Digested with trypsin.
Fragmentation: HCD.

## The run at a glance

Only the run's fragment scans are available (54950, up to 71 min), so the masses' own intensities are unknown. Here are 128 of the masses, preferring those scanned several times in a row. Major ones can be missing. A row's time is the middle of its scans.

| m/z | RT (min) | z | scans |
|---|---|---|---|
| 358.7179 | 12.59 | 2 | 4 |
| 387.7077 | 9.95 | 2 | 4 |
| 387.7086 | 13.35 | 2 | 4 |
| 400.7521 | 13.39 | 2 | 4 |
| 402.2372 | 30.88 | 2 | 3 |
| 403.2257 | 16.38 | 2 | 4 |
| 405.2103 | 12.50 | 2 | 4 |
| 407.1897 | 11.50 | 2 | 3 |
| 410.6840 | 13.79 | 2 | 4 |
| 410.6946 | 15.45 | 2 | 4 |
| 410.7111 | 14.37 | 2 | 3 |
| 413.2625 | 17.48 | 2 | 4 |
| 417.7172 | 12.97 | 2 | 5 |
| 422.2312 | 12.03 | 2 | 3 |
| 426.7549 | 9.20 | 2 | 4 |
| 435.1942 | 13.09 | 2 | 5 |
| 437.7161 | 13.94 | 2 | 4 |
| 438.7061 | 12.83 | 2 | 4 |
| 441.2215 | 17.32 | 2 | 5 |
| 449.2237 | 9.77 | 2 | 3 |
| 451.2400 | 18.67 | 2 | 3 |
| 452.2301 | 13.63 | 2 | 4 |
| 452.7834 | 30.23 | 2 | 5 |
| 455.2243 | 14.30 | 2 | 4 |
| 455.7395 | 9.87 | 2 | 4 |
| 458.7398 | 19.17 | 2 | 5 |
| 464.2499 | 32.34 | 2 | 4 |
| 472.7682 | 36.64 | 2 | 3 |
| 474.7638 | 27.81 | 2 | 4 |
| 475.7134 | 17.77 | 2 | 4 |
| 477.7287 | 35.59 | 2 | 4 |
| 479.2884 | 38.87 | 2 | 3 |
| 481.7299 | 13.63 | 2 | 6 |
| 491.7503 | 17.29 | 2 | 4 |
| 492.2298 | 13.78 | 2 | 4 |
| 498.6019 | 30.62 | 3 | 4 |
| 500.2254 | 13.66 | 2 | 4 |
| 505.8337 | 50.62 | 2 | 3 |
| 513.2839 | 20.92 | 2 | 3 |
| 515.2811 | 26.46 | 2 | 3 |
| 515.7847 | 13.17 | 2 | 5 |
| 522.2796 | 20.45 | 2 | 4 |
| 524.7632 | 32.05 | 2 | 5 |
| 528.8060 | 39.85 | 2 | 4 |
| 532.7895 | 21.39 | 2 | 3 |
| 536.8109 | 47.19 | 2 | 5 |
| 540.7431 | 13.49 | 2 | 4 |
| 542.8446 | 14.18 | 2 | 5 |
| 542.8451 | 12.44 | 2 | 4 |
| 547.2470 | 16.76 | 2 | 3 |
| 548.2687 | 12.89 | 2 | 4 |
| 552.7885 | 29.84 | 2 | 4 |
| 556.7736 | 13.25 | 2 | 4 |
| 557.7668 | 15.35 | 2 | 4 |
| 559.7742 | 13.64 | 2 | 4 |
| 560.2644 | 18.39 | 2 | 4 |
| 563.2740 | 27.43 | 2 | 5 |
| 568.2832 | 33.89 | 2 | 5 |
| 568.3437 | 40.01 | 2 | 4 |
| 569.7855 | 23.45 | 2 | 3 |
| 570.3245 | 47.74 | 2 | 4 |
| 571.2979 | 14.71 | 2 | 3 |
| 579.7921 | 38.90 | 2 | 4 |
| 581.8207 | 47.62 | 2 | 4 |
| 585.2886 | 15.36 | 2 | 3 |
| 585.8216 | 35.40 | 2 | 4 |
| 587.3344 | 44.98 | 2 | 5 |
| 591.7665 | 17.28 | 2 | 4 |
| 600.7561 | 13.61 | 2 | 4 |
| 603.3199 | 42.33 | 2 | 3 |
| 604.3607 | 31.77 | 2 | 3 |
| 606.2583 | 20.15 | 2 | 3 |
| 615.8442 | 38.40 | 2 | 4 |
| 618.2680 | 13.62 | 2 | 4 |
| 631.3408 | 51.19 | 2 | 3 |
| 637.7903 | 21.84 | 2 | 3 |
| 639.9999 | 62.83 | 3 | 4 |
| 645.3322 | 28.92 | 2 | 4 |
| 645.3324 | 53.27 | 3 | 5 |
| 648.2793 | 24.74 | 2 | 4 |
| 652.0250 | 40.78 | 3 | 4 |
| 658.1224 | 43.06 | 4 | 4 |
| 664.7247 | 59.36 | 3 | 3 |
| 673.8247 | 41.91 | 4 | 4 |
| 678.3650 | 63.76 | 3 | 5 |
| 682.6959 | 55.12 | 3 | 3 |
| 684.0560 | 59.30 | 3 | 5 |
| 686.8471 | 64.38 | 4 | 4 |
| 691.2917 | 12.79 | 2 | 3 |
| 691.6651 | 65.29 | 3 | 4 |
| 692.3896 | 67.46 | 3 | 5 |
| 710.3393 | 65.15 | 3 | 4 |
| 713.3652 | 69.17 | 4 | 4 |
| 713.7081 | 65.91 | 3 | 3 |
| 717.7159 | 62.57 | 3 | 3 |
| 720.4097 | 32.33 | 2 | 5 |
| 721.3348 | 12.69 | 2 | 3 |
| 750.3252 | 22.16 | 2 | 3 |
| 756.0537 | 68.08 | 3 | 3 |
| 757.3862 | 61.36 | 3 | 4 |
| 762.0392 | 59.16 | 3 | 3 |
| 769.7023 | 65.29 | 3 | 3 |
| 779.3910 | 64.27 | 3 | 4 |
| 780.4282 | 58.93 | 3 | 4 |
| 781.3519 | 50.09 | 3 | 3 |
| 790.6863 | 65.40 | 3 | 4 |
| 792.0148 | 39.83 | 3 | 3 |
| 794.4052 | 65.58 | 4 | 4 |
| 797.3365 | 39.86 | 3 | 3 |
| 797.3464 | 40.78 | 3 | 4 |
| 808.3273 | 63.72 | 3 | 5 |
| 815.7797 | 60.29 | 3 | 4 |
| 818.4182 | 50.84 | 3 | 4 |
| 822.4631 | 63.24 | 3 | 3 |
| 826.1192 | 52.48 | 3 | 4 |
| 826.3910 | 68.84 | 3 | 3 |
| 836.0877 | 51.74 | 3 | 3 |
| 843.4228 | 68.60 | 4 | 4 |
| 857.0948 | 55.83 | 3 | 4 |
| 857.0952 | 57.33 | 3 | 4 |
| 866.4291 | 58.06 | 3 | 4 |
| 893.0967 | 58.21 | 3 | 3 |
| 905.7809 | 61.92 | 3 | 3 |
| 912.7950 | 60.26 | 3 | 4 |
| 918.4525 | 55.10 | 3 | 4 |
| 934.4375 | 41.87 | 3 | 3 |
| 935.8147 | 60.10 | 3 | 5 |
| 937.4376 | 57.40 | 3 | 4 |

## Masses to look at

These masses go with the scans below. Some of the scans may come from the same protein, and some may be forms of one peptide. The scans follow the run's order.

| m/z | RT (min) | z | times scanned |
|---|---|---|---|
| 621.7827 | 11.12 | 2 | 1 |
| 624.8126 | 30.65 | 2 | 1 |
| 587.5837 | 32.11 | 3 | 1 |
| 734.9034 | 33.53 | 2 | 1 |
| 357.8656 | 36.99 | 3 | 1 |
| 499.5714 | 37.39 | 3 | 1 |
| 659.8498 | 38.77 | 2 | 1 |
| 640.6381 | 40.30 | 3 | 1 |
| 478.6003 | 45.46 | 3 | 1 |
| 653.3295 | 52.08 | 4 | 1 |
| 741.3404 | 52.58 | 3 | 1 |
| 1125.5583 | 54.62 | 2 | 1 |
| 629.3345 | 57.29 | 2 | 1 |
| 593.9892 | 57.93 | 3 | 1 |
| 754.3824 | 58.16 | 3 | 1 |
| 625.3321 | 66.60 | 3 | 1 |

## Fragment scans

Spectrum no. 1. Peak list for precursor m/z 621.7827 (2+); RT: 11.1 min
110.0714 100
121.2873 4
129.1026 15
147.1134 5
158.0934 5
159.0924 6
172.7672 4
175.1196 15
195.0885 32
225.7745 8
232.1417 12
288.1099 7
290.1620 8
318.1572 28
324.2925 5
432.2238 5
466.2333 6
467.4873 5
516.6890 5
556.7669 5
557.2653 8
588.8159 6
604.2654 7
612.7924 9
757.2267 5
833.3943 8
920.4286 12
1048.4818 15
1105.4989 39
Best candidate: HGQSTWNAEGR - very high
Peaks accounted for: 175.1196: y1+, 232.1417: y2+, 432.2238: y4+, 833.3943: y7+, 920.4286: y8+, 1048.4818: y9+, 1105.4989: y10+, 195.0885: b2+, 158.0934: y1-NH3+, 110.0714: Imm-H, 159.0924: Imm-W

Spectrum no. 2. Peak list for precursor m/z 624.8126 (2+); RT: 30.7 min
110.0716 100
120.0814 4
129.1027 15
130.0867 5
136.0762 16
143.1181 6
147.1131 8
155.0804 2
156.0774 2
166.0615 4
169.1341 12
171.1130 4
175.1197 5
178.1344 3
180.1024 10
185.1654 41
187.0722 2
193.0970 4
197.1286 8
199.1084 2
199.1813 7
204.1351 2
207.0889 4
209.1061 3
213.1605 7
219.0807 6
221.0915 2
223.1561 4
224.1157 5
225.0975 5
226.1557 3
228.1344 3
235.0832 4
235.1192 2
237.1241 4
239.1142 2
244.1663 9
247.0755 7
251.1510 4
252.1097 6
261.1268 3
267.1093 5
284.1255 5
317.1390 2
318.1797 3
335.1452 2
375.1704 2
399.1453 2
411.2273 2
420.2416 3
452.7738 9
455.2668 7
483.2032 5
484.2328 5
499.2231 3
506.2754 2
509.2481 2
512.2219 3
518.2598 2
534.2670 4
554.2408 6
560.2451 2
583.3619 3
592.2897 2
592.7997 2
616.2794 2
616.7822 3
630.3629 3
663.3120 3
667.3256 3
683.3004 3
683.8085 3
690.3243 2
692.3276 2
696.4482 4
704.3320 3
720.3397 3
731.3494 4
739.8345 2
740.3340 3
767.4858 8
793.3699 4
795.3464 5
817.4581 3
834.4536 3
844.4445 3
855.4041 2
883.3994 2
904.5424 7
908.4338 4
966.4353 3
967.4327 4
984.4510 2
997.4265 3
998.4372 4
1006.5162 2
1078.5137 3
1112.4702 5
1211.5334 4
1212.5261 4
Best candidate: AVDEGFVTPSAR - high
Peaks accounted for: 175.1197: y1+, 630.3629: y6+, 834.4536: y8+, 1078.5137: y10+, 171.1130: b2+, 143.1181: a2+, 120.0814: Imm-F

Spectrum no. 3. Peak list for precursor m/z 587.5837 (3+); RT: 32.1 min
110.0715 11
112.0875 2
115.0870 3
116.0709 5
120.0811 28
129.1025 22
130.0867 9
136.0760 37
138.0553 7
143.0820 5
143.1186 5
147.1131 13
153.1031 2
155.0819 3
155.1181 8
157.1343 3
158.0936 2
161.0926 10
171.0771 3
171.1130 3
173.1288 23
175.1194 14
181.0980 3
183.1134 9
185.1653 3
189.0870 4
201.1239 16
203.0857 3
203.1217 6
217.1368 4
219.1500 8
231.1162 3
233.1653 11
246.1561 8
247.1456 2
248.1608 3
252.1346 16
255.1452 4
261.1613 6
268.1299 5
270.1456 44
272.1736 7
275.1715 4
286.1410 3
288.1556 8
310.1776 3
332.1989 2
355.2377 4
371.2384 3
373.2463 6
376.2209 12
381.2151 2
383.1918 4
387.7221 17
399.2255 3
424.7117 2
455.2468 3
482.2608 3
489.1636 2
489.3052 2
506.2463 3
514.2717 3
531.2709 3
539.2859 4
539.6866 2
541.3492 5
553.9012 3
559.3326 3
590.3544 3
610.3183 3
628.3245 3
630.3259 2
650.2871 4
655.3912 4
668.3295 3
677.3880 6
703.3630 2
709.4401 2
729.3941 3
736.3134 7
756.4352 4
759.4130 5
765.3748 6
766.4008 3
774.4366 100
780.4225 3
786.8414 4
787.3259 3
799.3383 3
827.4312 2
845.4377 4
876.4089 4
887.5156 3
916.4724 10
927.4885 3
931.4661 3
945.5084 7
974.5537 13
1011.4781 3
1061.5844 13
Best candidate: TSTGDEAYNENGLVPR plus a calcium ion in place of two protons (+37.947 Da), site not determined - moderate
Peaks accounted for: 175.1194: y1+, 272.1736: y2+, 371.2384: y3+, 541.3492: y5+, 655.3912: y6+, 531.2709: y9++, 650.2871: y11++, 736.3134: y13++, 786.8414: y14++, 553.9012: y15+++, 189.0870: b2+, 158.0936: y1-NH3+, 255.1452: y2-NH3+, 171.0771: b2-H2O+, 161.0926: a2+, 112.0875: Imm-R-NH3, 136.0760: Imm-Y

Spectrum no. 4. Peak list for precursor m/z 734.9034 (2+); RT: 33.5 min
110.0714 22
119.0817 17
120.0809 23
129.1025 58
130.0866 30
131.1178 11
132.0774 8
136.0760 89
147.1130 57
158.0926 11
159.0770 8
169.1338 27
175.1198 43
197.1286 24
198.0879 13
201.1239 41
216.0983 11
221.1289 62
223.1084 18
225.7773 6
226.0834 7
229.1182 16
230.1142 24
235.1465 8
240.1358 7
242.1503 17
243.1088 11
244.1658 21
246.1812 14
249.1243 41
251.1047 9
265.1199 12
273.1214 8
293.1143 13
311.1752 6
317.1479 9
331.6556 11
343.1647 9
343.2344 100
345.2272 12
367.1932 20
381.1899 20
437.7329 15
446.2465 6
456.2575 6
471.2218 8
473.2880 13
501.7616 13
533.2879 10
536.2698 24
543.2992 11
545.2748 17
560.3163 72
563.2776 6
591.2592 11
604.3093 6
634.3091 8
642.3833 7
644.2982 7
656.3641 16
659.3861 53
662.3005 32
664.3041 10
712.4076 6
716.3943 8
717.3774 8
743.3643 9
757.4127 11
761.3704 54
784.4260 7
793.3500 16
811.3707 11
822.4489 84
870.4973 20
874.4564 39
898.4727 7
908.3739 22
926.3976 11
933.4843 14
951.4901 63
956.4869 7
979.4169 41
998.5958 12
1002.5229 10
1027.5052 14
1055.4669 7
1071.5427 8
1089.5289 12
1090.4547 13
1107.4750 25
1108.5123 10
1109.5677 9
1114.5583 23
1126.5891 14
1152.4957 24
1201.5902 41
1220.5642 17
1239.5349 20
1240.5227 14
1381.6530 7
Best candidate: DINQKLDEAVPVK - very high
Peaks accounted for: 147.1130: y1+, 246.1812: y2+, 343.2344: y3+, 642.3833: y6+, 757.4127: y7+, 870.4973: y8+, 998.5958: y9+, 229.1182: b2+, 343.1647: b3+, 471.2218: b4+, 712.4076: b6+, 956.4869: b8+, 1027.5052: b9+, 1126.5891: b10+, 129.1025: y1-H2O+, 130.0866: y1-NH3+, 1109.5677: b10-NH3+, 201.1239: a2+

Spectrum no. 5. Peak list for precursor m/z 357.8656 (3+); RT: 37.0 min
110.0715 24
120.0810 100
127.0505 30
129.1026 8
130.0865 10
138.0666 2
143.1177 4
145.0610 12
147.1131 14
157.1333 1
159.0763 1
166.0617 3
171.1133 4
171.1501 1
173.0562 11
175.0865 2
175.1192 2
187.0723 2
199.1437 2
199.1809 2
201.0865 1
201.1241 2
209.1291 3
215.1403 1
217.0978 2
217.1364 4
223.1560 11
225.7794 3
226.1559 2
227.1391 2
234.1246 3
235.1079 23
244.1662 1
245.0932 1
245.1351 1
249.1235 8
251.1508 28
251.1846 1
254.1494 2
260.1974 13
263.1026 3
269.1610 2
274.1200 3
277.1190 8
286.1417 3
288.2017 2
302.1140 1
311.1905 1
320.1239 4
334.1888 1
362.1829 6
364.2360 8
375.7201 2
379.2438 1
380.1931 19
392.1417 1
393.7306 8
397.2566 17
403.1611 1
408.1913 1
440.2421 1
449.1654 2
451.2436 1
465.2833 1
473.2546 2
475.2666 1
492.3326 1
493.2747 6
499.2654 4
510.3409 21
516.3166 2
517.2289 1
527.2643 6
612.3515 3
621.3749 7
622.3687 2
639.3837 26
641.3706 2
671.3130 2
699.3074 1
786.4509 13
Best candidate: IGDFELHLK - very high
Peaks accounted for: 147.1131: y1+, 260.1974: y2+, 397.2566: y3+, 510.3409: y4+, 639.3837: y5+, 786.4509: y6+, 393.7306: y6++, 451.2436: y7++, 171.1133: b2+, 286.1417: b3+, 129.1026: y1-H2O+, 130.0865: y1-NH3+, 379.2438: y3-H2O+, 492.3326: y4-H2O+, 621.3749: y5-H2O+, 311.1905: y5-H2O++, 143.1177: a2+, 145.0610: int. GD-CO, 173.0562: int. GD, 223.1560: int. LH-CO, 235.1079: int. DF-CO, 249.1235: int. FE-CO, 251.1508: int. LH, 263.1026: int. DF, 277.1190: int. FE, 320.1239: int. GDF, 362.1829: int. ELH-H2O, 364.2360: int. LHL, 380.1931: int. ELH, 449.1654: int. GDFE, 493.2747: int. ELHL, 527.2643: int. FELH, 110.0715: Imm-H, 120.0810: Imm-F

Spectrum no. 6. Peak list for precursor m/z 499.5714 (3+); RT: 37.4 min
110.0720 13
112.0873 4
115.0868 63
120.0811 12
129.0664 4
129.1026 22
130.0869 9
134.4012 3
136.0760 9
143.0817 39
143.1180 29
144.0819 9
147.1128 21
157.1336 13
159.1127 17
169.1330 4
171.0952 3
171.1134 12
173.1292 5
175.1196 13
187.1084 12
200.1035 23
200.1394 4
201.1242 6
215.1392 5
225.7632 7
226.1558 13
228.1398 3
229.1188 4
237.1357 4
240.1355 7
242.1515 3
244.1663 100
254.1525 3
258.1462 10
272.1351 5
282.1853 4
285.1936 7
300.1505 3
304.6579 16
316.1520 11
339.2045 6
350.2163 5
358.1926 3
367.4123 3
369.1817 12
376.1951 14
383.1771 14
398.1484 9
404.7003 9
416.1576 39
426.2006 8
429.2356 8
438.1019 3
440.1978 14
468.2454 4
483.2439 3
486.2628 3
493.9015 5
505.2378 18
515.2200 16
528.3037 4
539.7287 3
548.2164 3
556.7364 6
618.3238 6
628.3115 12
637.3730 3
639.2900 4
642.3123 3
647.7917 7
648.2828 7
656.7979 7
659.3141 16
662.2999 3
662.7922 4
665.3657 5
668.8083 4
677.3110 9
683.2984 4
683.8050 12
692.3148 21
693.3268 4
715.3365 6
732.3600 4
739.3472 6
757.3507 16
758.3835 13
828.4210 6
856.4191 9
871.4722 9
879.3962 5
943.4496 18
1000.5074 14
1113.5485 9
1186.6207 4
Best candidate: LASINVENIESNR + a calcium ion in place of two protons (+37.947 Da) (site open) - high
Peaks accounted for: 175.1196: y1+, 376.1951: y3+, 505.2378: y4+, 618.3238: y5+, 732.3600: y6+, 556.7364: y9++, 656.7979: y11++, 692.3148: y12++, 879.3962: b8+, 272.1351: y2-NH3+, 715.3365: y6-NH3+, 647.7917: y11-H2O++, 648.2828: y11-NH3++, 683.8050: y12-NH3++, 254.1525: b3-H2O+, 157.1336: a2+, 244.1663: a3+, 493.9015: precursor-NH3+++, 112.0873: Imm-R-NH3

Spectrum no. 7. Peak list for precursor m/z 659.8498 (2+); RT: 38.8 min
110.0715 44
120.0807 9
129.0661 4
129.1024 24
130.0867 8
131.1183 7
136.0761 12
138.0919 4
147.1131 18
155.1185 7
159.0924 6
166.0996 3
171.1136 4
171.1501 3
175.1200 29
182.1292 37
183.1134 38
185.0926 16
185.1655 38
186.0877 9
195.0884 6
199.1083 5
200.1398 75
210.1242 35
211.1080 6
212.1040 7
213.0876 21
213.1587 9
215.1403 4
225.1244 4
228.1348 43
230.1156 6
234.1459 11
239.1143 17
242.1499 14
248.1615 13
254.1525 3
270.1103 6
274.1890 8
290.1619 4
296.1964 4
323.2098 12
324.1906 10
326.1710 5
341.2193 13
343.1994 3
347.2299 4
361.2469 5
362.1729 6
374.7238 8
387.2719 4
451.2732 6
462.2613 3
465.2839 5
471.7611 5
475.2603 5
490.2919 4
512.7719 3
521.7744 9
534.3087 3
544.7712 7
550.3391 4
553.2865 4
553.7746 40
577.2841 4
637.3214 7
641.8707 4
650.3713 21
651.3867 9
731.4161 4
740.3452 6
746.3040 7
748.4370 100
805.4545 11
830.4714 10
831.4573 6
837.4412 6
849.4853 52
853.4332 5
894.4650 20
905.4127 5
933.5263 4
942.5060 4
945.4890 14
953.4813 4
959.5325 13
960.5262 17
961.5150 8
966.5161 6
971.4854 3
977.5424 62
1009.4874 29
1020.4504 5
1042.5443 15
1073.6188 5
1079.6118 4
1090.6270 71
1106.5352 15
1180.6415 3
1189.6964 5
Best candidate: VLPDGSLM[+15.9949]EITK - very high
Peaks accounted for: 147.1131: y1+, 248.1615: y2+, 361.2469: y3+, 490.2919: y4+, 637.3214: y5+, 837.4412: y7+, 894.4650: y8+, 1009.4874: y9+, 1106.5352: y10+, 553.7746: y10++, 213.1587: b2+, 129.1024: y1-H2O+, 130.0867: y1-NH3+, 945.4890: y9-CH4SO+, 1042.5443: y10-CH4SO+, 521.7744: y10-CH4SO++, 544.7712: y10-H2O++, 185.1655: a2+
Probably mixed in: QVIQTPTYIVR/2 at m/z 659.38, with 175.1200: y1+, 228.1348: b2+, 274.1890: y2+, 341.2193: b3+, 387.2719: y3+, 550.3391: y4+, 651.3867: y5+, 748.4370: y6+, 849.4853: y7+, 977.5424: y8+, 1090.6270: y9+, 1189.6964: y10+

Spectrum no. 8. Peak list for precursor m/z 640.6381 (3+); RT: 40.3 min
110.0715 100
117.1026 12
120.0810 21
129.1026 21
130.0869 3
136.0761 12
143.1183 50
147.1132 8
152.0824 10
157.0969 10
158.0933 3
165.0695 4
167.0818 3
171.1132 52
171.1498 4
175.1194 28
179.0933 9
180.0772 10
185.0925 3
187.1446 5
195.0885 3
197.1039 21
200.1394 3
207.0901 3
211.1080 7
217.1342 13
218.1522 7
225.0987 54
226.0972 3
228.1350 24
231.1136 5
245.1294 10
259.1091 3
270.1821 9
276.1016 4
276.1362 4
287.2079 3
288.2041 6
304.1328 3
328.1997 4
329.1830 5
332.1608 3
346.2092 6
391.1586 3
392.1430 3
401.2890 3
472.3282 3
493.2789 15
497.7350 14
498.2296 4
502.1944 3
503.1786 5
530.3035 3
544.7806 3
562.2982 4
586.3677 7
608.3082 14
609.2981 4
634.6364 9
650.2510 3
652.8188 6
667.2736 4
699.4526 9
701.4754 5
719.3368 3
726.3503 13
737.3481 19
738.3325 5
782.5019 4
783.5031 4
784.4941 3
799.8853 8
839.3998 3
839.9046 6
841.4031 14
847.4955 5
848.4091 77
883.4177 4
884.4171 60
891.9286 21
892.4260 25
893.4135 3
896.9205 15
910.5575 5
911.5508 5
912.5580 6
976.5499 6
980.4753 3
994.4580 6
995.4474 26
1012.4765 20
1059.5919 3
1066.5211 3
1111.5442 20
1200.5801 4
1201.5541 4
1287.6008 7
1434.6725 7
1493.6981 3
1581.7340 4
Best candidate: HSPFFSGYRPQFYMR - very high
Peaks accounted for: 175.1194: y1+, 841.4031: y6+, 609.2981: y9++, 799.8853: y12++, 848.4091: y13++, 891.9286: y14++, 225.0987: b2+, 652.8188: b11++, 726.3503: b12++, 158.0933: y1-NH3+, 980.4753: y7-NH3+, 1581.7340: y12-NH3+, 839.3998: y13-H2O++, 839.9046: y13-NH3++, 883.4177: y14-NH3++, 207.0901: b2-H2O+, 1287.6008: b11-NH3+, 1434.6725: b12-NH3+, 197.1039: a2+, 634.6364: precursor-H2O+++, 332.1608: int. SPF, 110.0715: Imm-H, 120.0810: Imm-F, 136.0761: Imm-Y, 892.4260: y14++ isotope
Probably mixed in: AVVQFEDFQAK/2 at m/z 641.33, with 147.1132: y1+, 171.1132: b2+, 218.1522: y2+, 270.1821: b3+, 346.2092: y3+, 493.2789: y4+, 608.3082: y5+, 737.3481: y6+, 884.4171: y7+, 1012.4765: y8+, 1111.5442: y9+

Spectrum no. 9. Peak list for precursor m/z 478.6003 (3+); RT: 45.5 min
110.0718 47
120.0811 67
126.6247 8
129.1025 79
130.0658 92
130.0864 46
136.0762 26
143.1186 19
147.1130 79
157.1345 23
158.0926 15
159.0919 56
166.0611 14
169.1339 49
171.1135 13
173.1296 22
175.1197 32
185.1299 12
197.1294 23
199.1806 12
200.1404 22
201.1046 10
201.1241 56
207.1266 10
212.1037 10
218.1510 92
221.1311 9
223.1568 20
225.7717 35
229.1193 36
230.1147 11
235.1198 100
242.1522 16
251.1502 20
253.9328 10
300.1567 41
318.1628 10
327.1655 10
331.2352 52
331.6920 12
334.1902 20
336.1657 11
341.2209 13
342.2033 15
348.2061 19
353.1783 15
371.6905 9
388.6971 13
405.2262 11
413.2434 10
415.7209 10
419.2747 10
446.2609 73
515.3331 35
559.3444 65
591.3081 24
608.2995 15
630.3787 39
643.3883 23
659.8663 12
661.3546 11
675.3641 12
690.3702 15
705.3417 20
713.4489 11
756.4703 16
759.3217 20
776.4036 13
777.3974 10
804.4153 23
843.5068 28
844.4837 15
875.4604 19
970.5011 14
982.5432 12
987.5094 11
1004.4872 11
Best candidate: VPHIGWNALDIAK - very high
Peaks accounted for: 147.1130: y1+, 218.1510: y2+, 331.2352: y3+, 446.2609: y4+, 559.3444: y5+, 630.3787: y6+, 987.5094: y9+, 197.1294: b2+, 334.1902: b3+, 690.3702: b6+, 804.4153: b7+, 875.4604: b8+, 129.1025: y1-H2O+, 130.0864: y1-NH3+, 200.1404: y2-H2O+, 201.1241: y2-NH3+, 970.5011: y9-NH3+, 169.1339: a2+, 300.1567: int. ALD, 342.2033: int. LDI, 348.2061: int. PHI, 405.2262: int. PHIG, 591.3081: int. PHIGW, 110.0718: Imm-H, 159.0919: Imm-W

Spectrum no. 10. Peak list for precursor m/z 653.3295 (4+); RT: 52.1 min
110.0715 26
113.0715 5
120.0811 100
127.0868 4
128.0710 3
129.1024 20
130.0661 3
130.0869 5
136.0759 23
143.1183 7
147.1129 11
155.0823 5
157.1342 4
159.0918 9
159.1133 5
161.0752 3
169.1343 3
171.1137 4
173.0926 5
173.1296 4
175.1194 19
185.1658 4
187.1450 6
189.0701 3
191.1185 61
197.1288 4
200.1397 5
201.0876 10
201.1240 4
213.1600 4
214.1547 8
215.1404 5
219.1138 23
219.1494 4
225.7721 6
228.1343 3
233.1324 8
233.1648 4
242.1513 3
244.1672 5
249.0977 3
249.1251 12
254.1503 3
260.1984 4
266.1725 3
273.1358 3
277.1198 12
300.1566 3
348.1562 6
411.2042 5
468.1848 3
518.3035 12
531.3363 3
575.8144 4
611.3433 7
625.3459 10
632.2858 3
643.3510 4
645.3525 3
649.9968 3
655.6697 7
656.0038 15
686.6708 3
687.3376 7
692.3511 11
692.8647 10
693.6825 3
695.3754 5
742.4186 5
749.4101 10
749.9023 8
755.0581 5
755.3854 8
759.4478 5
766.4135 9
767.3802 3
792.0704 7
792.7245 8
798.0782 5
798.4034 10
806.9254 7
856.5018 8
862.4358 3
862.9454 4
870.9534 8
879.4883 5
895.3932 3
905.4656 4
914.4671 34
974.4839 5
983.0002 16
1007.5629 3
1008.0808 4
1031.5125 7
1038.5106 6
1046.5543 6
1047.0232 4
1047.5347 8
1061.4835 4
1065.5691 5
Best candidate: AFEAVQHSQDLYADYIVESLRR - very high
Peaks accounted for: 175.1194: y1+, 531.3363: y4+, 266.1725: y4++, 759.4478: y6+, 518.3035: y8++, 575.8144: y9++, 611.3433: y10++, 692.8647: y11++, 749.4101: y12++, 806.9254: y13++, 870.9534: y14++, 914.4671: y15++, 983.0002: y16++, 655.6697: y16+++, 1047.0232: y17++, 755.0581: y19+++, 798.0782: y20+++, 219.1138: b2+, 348.1562: b3+, 643.3510: y5-NH3+, 742.4186: y6-NH3+, 798.4034: y13-NH3++, 862.4358: y14-NH3++, 905.4656: y15-H2O++, 974.4839: y16-NH3++, 1038.5106: y17-NH3++, 191.1185: a2+, 143.1183: int. AV-CO, 171.1137: int. AV, 173.0926: int. EA-CO, 173.1296: int. SL-CO, 185.1658: int. IV-CO, 200.1397: int. VQ-CO, 201.0876: int. EA, 201.1240: int. SL, 213.1600: int. IV, 228.1343: int. VQ, 249.1251: int. FE-CO, 277.1198: int. FE, 300.1566: int. EAV, 468.1848: int. HSQD, 110.0715: Imm-H, 120.0811: Imm-F, 136.0759: Imm-Y, 656.0038: y16+++ isotope

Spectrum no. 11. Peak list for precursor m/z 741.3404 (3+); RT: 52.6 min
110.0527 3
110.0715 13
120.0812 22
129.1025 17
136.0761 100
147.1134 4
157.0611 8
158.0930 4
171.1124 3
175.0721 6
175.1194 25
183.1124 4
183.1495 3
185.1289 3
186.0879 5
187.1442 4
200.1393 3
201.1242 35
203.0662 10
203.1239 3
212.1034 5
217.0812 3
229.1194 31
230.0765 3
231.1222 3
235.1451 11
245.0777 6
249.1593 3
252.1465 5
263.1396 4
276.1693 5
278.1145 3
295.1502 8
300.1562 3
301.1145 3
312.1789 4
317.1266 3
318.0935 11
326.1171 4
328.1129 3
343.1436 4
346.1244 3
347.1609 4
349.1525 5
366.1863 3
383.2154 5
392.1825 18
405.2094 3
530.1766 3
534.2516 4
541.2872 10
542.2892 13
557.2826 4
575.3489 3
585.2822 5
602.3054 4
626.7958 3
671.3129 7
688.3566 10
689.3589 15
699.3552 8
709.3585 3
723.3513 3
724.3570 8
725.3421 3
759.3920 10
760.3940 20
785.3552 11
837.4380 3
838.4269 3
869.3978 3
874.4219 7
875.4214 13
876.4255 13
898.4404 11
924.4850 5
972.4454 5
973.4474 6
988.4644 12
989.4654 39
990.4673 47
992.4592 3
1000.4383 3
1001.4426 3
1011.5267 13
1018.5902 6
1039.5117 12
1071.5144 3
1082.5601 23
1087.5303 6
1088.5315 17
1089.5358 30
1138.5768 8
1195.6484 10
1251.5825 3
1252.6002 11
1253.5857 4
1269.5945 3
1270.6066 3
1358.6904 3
Best candidate: SDDETMANYIALLNHEETR - very high
Peaks accounted for: 175.1194: y1+, 276.1693: y2+, 405.2094: y3+, 534.2516: y4+, 671.3129: y5+, 785.3552: y6+, 898.4404: y7+, 1011.5267: y8+, 1082.5601: y9+, 1195.6484: y10+, 203.0662: b2+, 318.0935: b3+, 158.0930: y1-NH3+, 530.1766: b5-H2O+, 175.0721: a2+, 317.1266: int. MAN, 328.1129: int. DET-H2O, 346.1244: int. DET, 349.1525: int. ANY, 110.0715: Imm-H, 136.0761: Imm-Y

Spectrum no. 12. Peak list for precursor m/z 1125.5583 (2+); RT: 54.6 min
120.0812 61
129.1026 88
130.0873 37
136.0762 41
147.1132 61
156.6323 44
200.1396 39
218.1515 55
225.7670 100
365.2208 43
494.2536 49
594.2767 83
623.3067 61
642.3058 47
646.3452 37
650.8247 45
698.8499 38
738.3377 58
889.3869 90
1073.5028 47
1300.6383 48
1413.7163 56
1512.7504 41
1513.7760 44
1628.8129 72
Best candidate: GAYDRNPDLANLLVDEEFAK - very high
Peaks accounted for: 147.1132: y1+, 218.1515: y2+, 365.2208: y3+, 623.3067: y5+, 738.3377: y6+, 889.3869: b8+, 1073.5028: b10+, 594.2767: b11++, 1300.6383: b12+, 650.8247: b12++, 1413.7163: b13+, 129.1026: y1-H2O+, 130.0873: y1-NH3+, 200.1396: y2-H2O+, 642.3058: b12-NH3++, 698.8499: b13-NH3++, 120.0812: Imm-F, 136.0762: Imm-Y

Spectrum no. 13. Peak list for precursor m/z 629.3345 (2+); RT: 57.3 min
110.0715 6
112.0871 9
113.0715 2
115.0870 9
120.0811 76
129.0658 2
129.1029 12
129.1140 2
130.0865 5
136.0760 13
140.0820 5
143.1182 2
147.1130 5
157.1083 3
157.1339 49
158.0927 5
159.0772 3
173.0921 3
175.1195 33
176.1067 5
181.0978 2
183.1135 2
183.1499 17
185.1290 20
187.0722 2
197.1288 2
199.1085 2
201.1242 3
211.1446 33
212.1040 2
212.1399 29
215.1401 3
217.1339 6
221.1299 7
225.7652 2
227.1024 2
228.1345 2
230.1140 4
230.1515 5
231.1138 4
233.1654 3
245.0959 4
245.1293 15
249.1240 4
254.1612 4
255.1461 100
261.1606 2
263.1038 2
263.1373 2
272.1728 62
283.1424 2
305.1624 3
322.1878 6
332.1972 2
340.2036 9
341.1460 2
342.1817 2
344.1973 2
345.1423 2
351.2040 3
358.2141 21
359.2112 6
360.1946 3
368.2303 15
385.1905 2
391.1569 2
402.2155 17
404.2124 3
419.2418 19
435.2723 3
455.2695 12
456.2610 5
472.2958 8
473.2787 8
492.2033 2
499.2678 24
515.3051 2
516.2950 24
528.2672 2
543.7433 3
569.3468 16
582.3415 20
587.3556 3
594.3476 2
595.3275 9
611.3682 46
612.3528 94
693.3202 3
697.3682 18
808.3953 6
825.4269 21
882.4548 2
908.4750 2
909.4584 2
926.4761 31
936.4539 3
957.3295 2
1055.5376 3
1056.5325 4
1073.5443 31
Best candidate: AIFTQDFIFR - very high
Peaks accounted for: 175.1195: y1+, 322.1878: y2+, 435.2723: y3+, 582.3415: y4+, 697.3682: y5+, 825.4269: y6+, 926.4761: y7+, 1073.5443: y8+, 185.1290: b2+, 332.1972: b3+, 157.1083: y1-H2O+, 158.0927: y1-NH3+, 305.1624: y2-NH3+, 808.3953: y6-NH3+, 404.2124: y6-H2O++, 1055.5376: y8-H2O+, 528.2672: y8-H2O++, 157.1339: a2+, 345.1423: int. TQD, 112.0871: Imm-R-NH3, 120.0811: Imm-F, 129.1140: Imm-R, 1056.5325: y8-H2O+ isotope

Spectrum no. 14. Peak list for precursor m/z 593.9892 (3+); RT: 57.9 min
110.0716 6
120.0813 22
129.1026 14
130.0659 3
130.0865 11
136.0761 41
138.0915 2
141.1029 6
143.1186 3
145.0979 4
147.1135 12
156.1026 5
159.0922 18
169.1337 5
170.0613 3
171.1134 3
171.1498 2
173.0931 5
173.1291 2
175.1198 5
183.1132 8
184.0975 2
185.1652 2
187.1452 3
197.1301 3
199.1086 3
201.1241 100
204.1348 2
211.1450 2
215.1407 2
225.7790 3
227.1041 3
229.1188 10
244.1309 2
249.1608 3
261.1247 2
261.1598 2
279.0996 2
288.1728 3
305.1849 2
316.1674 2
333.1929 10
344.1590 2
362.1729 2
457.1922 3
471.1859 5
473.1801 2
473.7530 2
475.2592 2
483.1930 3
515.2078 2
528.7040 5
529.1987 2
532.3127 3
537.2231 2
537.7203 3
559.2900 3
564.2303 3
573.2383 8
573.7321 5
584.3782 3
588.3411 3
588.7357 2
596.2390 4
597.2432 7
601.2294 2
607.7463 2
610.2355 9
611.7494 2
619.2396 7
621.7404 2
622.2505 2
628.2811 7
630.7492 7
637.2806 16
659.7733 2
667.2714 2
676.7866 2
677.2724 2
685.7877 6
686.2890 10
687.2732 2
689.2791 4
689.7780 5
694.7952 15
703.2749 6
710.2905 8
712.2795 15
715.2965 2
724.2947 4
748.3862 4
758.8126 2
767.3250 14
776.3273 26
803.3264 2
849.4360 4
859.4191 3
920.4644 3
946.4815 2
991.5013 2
Best candidate: VPYTLLFPTSEGGLTGK - very high
Peaks accounted for: 147.1135: y1+, 204.1348: y2+, 305.1849: y3+, 532.3127: y6+, 748.3862: y8+, 849.4360: y9+, 946.4815: y10+, 473.7530: y10++, 197.1301: b2+, 129.1026: y1-H2O+, 130.0865: y1-NH3+, 201.1241: y4-NH3++, 169.1337: a2+, 362.1729: int. PYT, 475.2592: int. PYTL, 588.3411: int. PYTLL, 120.0813: Imm-F, 136.0761: Imm-Y

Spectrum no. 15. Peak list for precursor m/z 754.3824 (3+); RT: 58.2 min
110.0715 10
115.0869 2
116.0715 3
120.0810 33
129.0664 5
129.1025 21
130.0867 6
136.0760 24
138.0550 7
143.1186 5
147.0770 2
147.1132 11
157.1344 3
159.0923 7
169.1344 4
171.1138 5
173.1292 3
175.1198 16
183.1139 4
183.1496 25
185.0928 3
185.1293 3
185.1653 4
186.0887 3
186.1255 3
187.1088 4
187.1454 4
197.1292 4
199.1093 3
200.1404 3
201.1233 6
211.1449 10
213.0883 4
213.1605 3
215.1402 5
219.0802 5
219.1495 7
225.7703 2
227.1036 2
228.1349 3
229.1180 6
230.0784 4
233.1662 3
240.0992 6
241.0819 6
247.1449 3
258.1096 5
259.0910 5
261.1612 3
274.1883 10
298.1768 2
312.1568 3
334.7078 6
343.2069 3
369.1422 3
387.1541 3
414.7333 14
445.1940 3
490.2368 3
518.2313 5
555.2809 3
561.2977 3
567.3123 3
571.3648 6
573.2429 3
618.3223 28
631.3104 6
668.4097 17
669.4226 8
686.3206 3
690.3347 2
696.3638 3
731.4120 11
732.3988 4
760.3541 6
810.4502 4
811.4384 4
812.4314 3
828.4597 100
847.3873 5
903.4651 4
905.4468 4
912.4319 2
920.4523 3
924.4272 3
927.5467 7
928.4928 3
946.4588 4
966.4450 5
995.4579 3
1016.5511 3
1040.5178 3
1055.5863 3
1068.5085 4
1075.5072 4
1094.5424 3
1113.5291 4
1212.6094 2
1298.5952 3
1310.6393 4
Best candidate: AM[+15.9949]EGLLESVEEQVPIGSAEVR with an M+2 precursor - very high
Peaks accounted for: 175.1198: y1+, 274.1883: y2+, 561.2977: y5+, 618.3223: y6+, 731.4120: y7+, 828.4597: y8+, 414.7333: y8++, 1055.5863: y10+, 1094.5424: y20++, 219.0802: b2+, 518.2313: b5+, 631.3104: b6+, 760.3541: b7+, 847.3873: b8+, 946.4588: b9+, 1075.5072: b10+, 810.4502: y8-H2O+, 811.4384: y8-NH3+, 567.3123: b6-CH4SO+, 490.2368: a5+, 369.1422: int. EEQ-H2O, 387.1541: int. EEQ, 445.1940: int. ESVE, 555.2809: int. PIGSAE

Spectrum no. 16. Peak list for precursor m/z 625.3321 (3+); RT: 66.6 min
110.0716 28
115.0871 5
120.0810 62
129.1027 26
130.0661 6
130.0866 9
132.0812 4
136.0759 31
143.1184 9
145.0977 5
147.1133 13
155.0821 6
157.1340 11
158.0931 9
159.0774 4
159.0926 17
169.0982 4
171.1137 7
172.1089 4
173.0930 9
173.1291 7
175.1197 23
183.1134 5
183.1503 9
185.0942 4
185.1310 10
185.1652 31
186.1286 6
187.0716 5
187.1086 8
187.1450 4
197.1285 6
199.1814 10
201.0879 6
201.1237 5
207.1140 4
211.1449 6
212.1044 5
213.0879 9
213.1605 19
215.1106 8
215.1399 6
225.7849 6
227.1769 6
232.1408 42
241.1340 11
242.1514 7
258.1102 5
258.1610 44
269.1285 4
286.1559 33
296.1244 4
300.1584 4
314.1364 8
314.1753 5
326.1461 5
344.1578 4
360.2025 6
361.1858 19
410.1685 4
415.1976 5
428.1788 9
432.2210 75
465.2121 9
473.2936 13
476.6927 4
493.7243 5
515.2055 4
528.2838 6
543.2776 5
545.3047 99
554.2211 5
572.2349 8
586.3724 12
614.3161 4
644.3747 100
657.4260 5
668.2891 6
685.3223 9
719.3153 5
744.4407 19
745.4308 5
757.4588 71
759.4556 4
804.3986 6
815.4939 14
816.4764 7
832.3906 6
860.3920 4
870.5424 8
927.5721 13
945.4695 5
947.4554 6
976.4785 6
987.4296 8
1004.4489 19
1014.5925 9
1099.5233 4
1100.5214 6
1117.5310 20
Best candidate: WVFPDTNSGIIVLAEGR - very high
Peaks accounted for: 175.1197: y1+, 232.1408: y2+, 361.1858: y3+, 432.2210: y4+, 545.3047: y5+, 644.3747: y6+, 757.4588: y7+, 870.5424: y8+, 927.5721: y9+, 1014.5925: y10+, 286.1559: b2+, 860.3920: b7+, 1004.4489: b9+, 1117.5310: b10+, 158.0931: y1-NH3+, 344.1578: y3-NH3+, 415.1976: y4-NH3+, 528.2838: y5-NH3+, 314.1753: y6-NH3++, 987.4296: b9-NH3+, 1099.5233: b10-H2O+, 258.1610: a2+, 143.1184: int. GI-CO, 159.0774: int. EG-CO, 171.1137: int. GI, 173.0930: int. AE-CO, 185.0942: int. PD-CO, 185.1652: int. IV-CO, 187.0716: int. EG, 199.1814: int. II-CO, 201.0879: int. AE, 213.0879: int. PD, 213.1605: int. IV, 227.1769: int. II, 258.1102: int. AEG, 296.1244: int. PDT-H2O, 314.1364: int. PDT, 428.1788: int. PDTN, 572.2349: int. PDTNSG, 120.0810: Imm-F, 159.0926: Imm-W

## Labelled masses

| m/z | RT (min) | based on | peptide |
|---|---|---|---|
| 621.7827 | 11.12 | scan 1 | HGQSTWNAEGR |
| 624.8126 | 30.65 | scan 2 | AVDEGFVTPSAR |
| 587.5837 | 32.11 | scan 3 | TSTGDEAYNENGLVPR with a calcium ion in place of two protons (+37.947 Da); the site is not settled (uncertain) |
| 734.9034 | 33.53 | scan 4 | DINQKLDEAVPVK |
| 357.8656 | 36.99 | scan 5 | IGDFELHLK |
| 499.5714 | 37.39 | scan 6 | LASINVENIESNR and a calcium ion in place of two protons (+37.947 Da), position not fixed by the fragments |
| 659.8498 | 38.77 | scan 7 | VLPDGSLM[+15.9949]EITK |
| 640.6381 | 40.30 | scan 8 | HSPFFSGYRPQFYMR |
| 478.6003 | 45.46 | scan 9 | VPHIGWNALDIAK |
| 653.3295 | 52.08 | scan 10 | AFEAVQHSQDLYADYIVESLRR |
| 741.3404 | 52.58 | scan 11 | SDDETMANYIALLNHEETR |
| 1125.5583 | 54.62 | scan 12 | GAYDRNPDLANLLVDEEFAK |
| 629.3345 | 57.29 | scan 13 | AIFTQDFIFR |
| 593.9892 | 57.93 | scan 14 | VPYTLLFPTSEGGLTGK |
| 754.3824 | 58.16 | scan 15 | AM[+15.9949]EGLLESVEEQVPIGSAEVR with an M+2 precursor |
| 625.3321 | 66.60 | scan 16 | WVFPDTNSGIIVLAEGR |